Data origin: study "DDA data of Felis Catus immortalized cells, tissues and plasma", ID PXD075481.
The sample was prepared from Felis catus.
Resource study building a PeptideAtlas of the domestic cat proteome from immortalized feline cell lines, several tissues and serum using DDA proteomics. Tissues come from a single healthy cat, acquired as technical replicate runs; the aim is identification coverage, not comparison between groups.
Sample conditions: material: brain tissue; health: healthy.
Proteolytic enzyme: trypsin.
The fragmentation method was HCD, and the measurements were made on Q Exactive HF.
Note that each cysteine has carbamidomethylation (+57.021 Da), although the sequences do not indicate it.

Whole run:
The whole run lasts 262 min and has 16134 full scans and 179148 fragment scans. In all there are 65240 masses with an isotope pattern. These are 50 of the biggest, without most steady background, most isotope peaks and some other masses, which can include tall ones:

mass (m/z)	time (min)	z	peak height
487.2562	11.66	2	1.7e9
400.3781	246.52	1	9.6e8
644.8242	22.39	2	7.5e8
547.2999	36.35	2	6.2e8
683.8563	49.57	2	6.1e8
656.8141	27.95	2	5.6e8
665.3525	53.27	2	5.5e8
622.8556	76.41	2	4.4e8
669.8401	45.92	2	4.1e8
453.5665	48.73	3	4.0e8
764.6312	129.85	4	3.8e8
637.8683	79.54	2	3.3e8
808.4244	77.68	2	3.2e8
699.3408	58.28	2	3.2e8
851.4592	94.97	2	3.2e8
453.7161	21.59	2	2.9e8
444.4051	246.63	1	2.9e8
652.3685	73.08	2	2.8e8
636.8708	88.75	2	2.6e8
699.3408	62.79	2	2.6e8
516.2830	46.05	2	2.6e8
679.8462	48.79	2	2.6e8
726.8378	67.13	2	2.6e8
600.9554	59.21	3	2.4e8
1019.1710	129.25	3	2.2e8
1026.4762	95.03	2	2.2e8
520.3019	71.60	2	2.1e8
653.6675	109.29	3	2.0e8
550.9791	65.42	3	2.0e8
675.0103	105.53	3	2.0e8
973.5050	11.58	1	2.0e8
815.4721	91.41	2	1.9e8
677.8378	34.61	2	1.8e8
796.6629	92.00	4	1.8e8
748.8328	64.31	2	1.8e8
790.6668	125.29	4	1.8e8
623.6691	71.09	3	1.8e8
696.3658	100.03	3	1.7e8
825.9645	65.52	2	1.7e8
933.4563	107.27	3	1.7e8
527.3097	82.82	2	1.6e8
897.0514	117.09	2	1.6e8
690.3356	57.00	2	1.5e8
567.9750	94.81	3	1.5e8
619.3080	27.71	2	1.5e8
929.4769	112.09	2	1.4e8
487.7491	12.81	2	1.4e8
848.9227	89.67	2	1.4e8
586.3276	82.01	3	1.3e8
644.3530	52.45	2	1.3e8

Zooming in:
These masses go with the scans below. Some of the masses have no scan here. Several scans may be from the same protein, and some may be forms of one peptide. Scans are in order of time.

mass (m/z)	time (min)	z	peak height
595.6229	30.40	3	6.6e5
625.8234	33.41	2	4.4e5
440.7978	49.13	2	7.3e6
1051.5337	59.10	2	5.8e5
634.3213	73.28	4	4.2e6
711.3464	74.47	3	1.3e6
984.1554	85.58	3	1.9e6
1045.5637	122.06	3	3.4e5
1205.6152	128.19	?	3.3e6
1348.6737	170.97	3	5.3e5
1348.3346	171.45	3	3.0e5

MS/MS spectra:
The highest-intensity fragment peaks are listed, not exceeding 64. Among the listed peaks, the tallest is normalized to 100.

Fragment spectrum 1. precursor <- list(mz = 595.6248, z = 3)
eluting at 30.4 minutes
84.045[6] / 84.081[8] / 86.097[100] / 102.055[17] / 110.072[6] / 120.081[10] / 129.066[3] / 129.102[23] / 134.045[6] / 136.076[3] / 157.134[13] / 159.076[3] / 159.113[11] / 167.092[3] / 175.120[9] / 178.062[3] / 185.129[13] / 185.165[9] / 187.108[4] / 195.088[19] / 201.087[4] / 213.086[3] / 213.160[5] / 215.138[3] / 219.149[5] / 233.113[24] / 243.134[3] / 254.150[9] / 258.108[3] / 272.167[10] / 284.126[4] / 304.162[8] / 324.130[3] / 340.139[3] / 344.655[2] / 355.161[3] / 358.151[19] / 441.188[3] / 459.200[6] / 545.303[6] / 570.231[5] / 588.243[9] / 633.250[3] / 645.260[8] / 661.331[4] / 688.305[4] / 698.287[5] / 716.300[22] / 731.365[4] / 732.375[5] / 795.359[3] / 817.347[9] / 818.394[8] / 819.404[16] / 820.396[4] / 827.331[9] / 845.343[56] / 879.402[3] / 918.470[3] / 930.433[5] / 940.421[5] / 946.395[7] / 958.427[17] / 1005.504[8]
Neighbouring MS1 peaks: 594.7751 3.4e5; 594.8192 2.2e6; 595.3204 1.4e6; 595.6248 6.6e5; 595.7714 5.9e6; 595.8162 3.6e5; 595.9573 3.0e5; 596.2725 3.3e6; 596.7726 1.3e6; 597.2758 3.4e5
Peptide: TVLELDRMEMSM[+15.9949]DAK - 55%; TVLELDRMEM[+15.9949]SMDAK - 10%; anything else - 35%
Positional isomers that this scan does not fully resolve.
Source protein: Protein phosphatase 4 regulatory subunit 4 (PPP4R4, A0ABI7XXA0), if the peptide is right
Annotation (top candidate): y3(2+) at 167.09, y5(2+) at 284.13, y6 at 698.29, y7 at 827.33, y1-18 at 129.10, immonium E-18 at 84.05, immonium K-17 at 84.08, immonium L/I at 86.10, immonium E at 102.06

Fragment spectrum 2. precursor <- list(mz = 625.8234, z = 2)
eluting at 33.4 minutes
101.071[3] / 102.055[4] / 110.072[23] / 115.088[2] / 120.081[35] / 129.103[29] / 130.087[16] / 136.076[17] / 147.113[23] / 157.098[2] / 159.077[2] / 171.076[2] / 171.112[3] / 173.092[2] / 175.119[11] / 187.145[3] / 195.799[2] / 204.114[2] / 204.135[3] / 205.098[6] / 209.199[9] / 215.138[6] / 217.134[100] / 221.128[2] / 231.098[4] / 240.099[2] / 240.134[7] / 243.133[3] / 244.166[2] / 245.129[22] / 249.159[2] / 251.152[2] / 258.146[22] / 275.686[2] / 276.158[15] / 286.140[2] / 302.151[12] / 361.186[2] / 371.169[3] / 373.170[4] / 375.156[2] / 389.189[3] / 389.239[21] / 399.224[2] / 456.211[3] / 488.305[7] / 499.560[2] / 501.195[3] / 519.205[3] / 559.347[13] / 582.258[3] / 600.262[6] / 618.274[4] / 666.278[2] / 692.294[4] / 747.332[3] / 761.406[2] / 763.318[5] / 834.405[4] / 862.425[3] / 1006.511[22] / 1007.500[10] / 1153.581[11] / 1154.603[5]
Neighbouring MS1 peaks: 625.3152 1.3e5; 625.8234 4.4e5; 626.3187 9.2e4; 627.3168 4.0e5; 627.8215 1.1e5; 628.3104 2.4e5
Peptide: PFGSTSDAVIEK - 99%
Source protein: AP2-associated protein kinase 1 (AAK1, A0ABI7ZFG1)
Annotation: y1 at 147.11, y2 at 276.16, y3 at 389.24, y4 at 488.31, y5 at 559.35, y7 at 761.41, y10 at 1006.51, y11 at 1153.58, b2 at 245.13, b3 at 302.15, b4 at 389.19, b7 at 692.29, b8 at 763.32, y1-18 at 129.10, y1-17 at 130.09, y2-18 at 258.15, b4-18 at 371.17, a2 at 217.13, a4 at 361.19, int. AV at 171.11, int. FG at 205.10, int. IE-28 at 215.14, int. IE at 243.13, int. DAV at 286.14, int. SDAV at 373.17, int. DAVI at 399.22, immonium E at 102.06, immonium F at 120.08

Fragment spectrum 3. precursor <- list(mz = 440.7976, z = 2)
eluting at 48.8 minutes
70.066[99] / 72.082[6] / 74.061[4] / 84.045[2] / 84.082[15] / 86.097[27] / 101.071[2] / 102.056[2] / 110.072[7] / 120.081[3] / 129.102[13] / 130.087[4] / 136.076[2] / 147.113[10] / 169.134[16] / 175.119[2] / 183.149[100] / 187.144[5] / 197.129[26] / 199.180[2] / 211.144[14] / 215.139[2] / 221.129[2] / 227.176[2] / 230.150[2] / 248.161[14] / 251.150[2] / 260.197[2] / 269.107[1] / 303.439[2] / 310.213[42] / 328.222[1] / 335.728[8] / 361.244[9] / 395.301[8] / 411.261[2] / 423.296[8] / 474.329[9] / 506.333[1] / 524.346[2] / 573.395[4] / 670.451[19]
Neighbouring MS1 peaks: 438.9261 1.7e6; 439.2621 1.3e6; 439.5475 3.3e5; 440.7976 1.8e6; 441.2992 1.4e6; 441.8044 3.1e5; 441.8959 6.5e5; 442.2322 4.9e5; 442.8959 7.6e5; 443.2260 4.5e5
Peptide: PIPVLITK - 99%
Source protein: AP2-associated protein kinase 1 (AAK1, A0ABI7ZFG1)
Annotation: y1 at 147.11, y2 at 248.16, y3 at 361.24, y4 at 474.33, y5 at 573.40, y6 at 670.45, y6(2+) at 335.73, b2 at 211.14, y1-18 at 129.10, y1-17 at 130.09, y2-18 at 230.15, a2 at 183.15, int. PV-28 at 169.13, int. IT-28 at 187.14, int. PV at 197.13, int. LI-28 at 199.18, int. IT at 215.14, int. LI at 227.18, int. IPV at 310.21, int. LIT at 328.22, int. IPVL at 423.30, int. PVLIT at 524.35, immonium P at 70.07, immonium V at 72.08, immonium T at 74.06, immonium K-17 at 84.08, immonium L/I at 86.10

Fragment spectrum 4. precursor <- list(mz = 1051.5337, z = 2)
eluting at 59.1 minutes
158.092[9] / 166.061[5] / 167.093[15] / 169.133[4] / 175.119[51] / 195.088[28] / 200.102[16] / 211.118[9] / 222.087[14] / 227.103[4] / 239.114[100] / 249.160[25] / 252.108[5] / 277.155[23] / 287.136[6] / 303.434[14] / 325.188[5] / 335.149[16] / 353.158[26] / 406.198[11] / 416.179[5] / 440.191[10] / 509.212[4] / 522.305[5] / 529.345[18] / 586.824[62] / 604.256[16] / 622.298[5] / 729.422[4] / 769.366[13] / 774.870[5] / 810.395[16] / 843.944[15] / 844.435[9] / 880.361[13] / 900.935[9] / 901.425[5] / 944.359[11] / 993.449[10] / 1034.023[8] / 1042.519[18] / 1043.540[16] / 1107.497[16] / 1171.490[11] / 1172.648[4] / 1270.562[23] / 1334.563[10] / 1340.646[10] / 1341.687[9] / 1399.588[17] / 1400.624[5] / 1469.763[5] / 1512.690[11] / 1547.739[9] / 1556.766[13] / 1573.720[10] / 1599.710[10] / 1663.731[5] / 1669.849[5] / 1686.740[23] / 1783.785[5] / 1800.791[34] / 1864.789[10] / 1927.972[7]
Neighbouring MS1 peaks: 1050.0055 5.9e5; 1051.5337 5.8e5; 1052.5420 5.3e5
Peptide: AQSELSGAADEASRAEIQIR - 90%
Source protein: ATP synthase F(1) complex subunit delta, mitochondrial (ATP5F1D, A0ABI7ZYB1)
Annotation: y1 at 175.12, y4 at 529.35, y6 at 729.42, y10 at 1172.65, y10(2+) at 586.82, y16(2+) at 843.94, b2 at 200.10, b3 at 287.14, b4 at 416.18, b16 at 1573.72, b19 at 1927.97, y1-17 at 158.09, y12-17 at 1341.69, y14-17 at 1469.76, y15-17 at 1556.77, y16-17 at 1669.85, parent-18(2+) at 1042.52

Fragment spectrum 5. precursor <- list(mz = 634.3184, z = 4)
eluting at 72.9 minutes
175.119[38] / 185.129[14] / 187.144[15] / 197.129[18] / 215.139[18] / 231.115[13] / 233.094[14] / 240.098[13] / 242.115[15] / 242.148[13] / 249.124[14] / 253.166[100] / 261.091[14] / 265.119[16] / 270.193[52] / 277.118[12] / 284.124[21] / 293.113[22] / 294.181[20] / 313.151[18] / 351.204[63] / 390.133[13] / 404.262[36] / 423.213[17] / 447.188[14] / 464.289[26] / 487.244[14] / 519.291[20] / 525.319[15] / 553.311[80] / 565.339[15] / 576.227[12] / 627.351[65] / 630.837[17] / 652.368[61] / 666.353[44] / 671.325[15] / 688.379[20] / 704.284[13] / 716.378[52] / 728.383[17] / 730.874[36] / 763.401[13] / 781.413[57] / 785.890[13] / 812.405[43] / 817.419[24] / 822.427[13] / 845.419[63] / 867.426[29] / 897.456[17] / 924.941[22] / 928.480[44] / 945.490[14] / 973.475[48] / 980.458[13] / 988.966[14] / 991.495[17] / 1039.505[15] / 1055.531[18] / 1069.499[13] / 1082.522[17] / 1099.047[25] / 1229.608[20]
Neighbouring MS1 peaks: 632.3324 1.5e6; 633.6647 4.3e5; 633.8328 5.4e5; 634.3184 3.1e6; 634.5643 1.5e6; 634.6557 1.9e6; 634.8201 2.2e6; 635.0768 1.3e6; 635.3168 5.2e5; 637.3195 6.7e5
Peptide: AVGGICQDYDSDKRFPAFGFGAR - 90%
Source protein: Copine 6 (CPNE6, A0ABI7ZWY1)
Annotation: y1 at 175.12, y8 at 822.43, y11(2+) at 627.35, y13(2+) at 728.38, y14(2+) at 785.89, y15(2+) at 867.43, y16(2+) at 924.94, y17(2+) at 988.97, y17-17(2+) at 980.46

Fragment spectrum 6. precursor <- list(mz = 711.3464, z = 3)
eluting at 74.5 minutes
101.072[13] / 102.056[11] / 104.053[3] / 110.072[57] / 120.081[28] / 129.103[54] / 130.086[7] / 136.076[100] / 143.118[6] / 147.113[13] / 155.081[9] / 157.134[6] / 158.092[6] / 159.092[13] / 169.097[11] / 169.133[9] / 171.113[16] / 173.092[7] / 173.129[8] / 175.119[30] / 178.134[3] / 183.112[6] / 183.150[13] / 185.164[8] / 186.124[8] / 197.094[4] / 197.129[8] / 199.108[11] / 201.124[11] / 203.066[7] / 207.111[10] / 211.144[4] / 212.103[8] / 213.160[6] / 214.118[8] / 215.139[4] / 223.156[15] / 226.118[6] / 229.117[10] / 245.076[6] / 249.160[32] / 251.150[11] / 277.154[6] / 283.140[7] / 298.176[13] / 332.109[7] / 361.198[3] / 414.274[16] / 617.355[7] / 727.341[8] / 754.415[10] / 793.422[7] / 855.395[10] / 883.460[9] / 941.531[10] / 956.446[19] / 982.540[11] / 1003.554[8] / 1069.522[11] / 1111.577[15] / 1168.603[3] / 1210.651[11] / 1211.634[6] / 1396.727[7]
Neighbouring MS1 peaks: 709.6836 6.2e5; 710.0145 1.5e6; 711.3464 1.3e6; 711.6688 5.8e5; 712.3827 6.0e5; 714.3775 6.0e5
Peptide: LYSDEQWVEVEHTEVLR - 99%
Source protein: Copine 6 (CPNE6, A0ABI7ZWY1)
Annotation: y1 at 175.12, y5 at 617.36, y6 at 754.42, y7 at 883.46, y8 at 982.54, y9 at 1111.58, y10 at 1210.65, y11 at 1396.73, b2 at 277.15, y1-17 at 158.09, a2 at 249.16, int. SDE at 332.11, immonium Q at 101.07, immonium E at 102.06, immonium H at 110.07, immonium Y at 136.08, immonium W at 159.09

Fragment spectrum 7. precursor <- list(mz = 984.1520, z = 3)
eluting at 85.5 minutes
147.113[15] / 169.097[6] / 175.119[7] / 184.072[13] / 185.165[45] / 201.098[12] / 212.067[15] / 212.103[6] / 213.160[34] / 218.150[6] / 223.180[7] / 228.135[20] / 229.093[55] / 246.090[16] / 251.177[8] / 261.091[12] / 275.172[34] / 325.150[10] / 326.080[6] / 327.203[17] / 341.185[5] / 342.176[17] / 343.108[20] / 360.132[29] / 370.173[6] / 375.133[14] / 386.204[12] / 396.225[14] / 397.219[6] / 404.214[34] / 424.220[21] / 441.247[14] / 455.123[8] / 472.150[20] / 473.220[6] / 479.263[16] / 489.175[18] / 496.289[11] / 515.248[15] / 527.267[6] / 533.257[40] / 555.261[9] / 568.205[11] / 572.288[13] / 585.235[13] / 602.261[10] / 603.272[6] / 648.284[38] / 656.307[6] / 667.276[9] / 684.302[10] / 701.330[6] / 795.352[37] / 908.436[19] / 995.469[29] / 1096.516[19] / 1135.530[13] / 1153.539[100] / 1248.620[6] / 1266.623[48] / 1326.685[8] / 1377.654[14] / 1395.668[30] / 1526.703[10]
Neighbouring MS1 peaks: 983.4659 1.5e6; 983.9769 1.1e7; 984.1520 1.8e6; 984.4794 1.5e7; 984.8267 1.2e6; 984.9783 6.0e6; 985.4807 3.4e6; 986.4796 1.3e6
Peptide: VAPPNADLEQGFQEGAPNASVVMQVPER - 60%; ELTEELGELEASSDEEAMVTTRVVRR with an M+1 precursor - 15%; anything else - 25%
Another sequence also explains some of the peaks.
Source protein: Mitochondrial fission factor (MFF, A0ABI7ZZE7), if the peptide is right
Annotation (top candidate): y1 at 175.12, y12 at 1326.69, b5 at 479.26

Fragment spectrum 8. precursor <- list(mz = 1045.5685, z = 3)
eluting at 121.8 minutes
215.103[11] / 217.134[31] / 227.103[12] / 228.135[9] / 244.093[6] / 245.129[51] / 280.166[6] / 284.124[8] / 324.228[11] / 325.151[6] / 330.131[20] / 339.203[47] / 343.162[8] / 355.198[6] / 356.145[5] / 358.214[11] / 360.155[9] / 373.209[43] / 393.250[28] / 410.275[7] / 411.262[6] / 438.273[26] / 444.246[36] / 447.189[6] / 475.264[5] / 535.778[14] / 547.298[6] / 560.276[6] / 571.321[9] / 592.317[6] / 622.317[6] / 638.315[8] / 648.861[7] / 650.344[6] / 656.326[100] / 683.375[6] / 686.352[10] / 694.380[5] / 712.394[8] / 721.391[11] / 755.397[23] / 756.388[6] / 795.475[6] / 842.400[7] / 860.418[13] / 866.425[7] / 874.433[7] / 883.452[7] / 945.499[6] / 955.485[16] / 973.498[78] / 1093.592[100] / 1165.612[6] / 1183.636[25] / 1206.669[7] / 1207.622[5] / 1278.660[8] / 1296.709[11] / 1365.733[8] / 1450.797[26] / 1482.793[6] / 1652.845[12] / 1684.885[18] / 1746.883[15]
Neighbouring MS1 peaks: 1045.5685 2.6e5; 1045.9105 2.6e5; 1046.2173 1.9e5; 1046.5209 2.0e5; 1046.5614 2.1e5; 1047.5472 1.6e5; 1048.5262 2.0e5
Peptide: KGGQTVDSSLPLLSVSDPFIPLQVPDAPEK - 99%
Source protein: AP2-associated protein kinase 1 (AAK1, A0ABI7ZFG1)
Annotation: y3 at 373.21, y4 at 444.25, y6 at 656.33, y7 at 755.40, y8 at 883.45, y10 at 1093.59, y10(2+) at 547.30, y11 at 1206.67, y13 at 1450.80, y15 at 1652.85, b6 at 571.32, b7 at 686.35, b9 at 860.42, b10 at 973.50, b11(2+) at 535.78, b12 at 1183.64, b12(2+) at 592.32, b13 at 1296.71, b13(2+) at 648.86, b17 at 1684.89, y3-18 at 355.20, y6-18 at 638.32, y8-17 at 866.43, b9-18 at 842.40, b10-18 at 955.49, b12-18 at 1165.61, b14-18 at 1365.73, b14-18(2+) at 683.38, a10 at 945.50, int. VD at 215.10, int. PF-28 at 217.13, int. PE at 227.10, int. QV at 228.14, int. PF at 245.13, int. PDA at 284.12, int. LPL at 324.23, int. PLQ at 339.20, int. PFI at 358.21, int. DPF at 360.16, int. SLPL at 411.26, int. PLQV at 438.27, int. SDPF at 447.19

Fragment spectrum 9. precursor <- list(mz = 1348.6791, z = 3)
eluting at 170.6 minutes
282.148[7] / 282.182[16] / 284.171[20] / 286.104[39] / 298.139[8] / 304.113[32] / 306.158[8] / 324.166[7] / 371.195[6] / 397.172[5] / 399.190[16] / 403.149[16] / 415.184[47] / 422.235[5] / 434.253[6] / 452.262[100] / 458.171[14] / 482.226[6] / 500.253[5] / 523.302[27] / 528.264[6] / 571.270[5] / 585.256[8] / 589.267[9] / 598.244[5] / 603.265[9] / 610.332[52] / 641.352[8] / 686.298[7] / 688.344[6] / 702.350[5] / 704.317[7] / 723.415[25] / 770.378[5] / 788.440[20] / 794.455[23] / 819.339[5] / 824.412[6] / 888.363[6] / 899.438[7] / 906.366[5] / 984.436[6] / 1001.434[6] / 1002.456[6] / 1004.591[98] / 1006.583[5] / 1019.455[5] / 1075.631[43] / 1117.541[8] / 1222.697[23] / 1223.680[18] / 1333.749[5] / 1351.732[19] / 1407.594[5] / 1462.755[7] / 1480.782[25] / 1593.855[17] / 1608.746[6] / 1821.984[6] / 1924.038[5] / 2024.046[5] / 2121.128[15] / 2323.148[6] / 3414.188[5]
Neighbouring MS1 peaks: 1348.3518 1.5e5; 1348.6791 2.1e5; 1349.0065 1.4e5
Peptide: TDSLTGEDSLIDCSLLSNPTTDLLEEFAPIAISAPAHK with an M+2 precursor - 90%; TDSLTGEDSLIDCSLLSN[+0.9840]PTTDLLEEFAPIAISAPAHK with an M+1 precursor - 5%
Either deamidation, or the instrument picked a heavier isotope.
Source protein: AP2-associated protein kinase 1 (AAK1, A0ABI7ZFG1)
Annotation (top candidate): y2 at 284.17, y4 at 452.26, y5 at 523.30, y6 at 610.33, y7 at 723.42, y8 at 794.46, y10 at 1004.59, y11 at 1075.63, y12 at 1222.70, y13 at 1351.73, y14 at 1480.78, y15 at 1593.86, y17 at 1821.98, y19 at 2024.05, y20 at 2121.13, b3 at 304.11, b7 at 704.32, b8 at 819.34, b9 at 906.37, b10 at 1019.46, b13 at 1407.59, y4-18 at 434.25, y13-18 at 1333.75, y14-18 at 1462.76, y15-18(2+) at 788.44, b3-18 at 286.10, b4-18 at 399.19, b7-18 at 686.30, b9-18 at 888.36, b10-18 at 1001.43, int. API at 282.18, int. PAH at 306.16, int. TGED at 403.15, int. PTTD at 415.18, int. PTTDL at 528.26, int. PTTDLL at 641.35

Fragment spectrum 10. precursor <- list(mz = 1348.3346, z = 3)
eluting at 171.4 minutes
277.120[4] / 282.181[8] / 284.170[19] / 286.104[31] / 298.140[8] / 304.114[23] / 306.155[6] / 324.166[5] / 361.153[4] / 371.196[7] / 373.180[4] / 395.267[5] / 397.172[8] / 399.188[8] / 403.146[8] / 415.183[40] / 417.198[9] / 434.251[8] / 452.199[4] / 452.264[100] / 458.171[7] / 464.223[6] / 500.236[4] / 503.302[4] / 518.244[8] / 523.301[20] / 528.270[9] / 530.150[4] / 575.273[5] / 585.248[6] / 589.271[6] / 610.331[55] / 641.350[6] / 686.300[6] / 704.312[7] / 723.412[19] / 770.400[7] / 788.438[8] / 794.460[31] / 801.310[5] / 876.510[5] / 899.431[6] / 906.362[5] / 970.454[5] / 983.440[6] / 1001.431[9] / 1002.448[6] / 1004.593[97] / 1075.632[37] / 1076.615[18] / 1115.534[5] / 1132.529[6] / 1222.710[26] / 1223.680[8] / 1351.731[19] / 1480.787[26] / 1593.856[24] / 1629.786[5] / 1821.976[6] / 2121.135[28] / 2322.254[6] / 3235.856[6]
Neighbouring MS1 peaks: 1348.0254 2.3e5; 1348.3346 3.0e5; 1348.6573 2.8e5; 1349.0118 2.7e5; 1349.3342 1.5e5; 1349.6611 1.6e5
Peptide: TDSLTGEDSLIDCSLLSNPTTDLLEEFAPIAISAPAHK with an M+1 precursor - 75%; TDSLTGEDSLIDCSLLSN[+0.9840]PTTDLLEEFAPIAISAPAHK - 20%
Either deamidation, or the instrument picked a heavier isotope.
Source protein: AP2-associated protein kinase 1 (AAK1, A0ABI7ZFG1)
Annotation (top candidate): y2 at 284.17, y4 at 452.26, y5 at 523.30, y6 at 610.33, y7 at 723.41, y8 at 794.46, y10 at 1004.59, y11 at 1075.63, y12 at 1222.71, y13 at 1351.73, y14 at 1480.79, y15 at 1593.86, y17 at 1821.98, y20 at 2121.14, b3 at 304.11, b4 at 417.20, b5 at 518.24, b6 at 575.27, b7 at 704.31, b9 at 906.36, b11 at 1132.53, y4-18 at 434.25, y15-18(2+) at 788.44, b3-18 at 286.10, b4-18 at 399.19, b5-18 at 500.24, b7-18 at 686.30, b10-18 at 1001.43, int. EF at 277.12, int. API at 282.18, int. PAH at 306.16, int. CSL at 361.15, int. PIAI at 395.27, int. TGED at 403.15, int. PTTD at 415.18, int. PTTDL at 528.27, int. PTTDLL at 641.35

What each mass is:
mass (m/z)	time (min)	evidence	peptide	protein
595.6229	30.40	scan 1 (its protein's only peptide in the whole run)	TVLELDRMEMSM[+15.9949]DAK (uncertain)	PPP4R4, if the peptide is right (rests on one peptide)
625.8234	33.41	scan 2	PFGSTSDAVIEK	AAK1
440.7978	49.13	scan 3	PIPVLITK	AAK1
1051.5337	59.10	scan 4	AQSELSGAADEASRAEIQIR	ATP5F1D
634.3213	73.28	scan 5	AVGGICQDYDSDKRFPAFGFGAR	CPNE6
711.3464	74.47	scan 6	LYSDEQWVEVEHTEVLR	CPNE6
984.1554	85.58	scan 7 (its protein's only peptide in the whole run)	VAPPNADLEQGFQEGAPNASVVMQVPER (uncertain)	MFF, if the peptide is right (rests on one peptide)
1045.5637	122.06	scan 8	KGGQTVDSSLPLLSVSDPFIPLQVPDAPEK	AAK1
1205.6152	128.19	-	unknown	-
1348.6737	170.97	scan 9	TDSLTGEDSLIDCSLLSNPTTDLLEEFAPIAISAPAHK with an M+2 precursor	AAK1
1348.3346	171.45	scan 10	TDSLTGEDSLIDCSLLSNPTTDLLEEFAPIAISAPAHK with an M+1 precursor (uncertain)	AAK1

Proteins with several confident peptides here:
- Scans 2, 3, 8, 9 and 10: 4 peptides of AP2-associated protein kinase 1 (AAK1, A0ABI7ZFG1). These scans cover residues 771-800, 823-834, 866-903 and 930-937 of its 971 residues.
- Scans 5 and 6: 2 peptides of Copine 6 (CPNE6, A0ABI7ZWY1). These scans cover residues 48-64 and 343-365 of its 557 residues.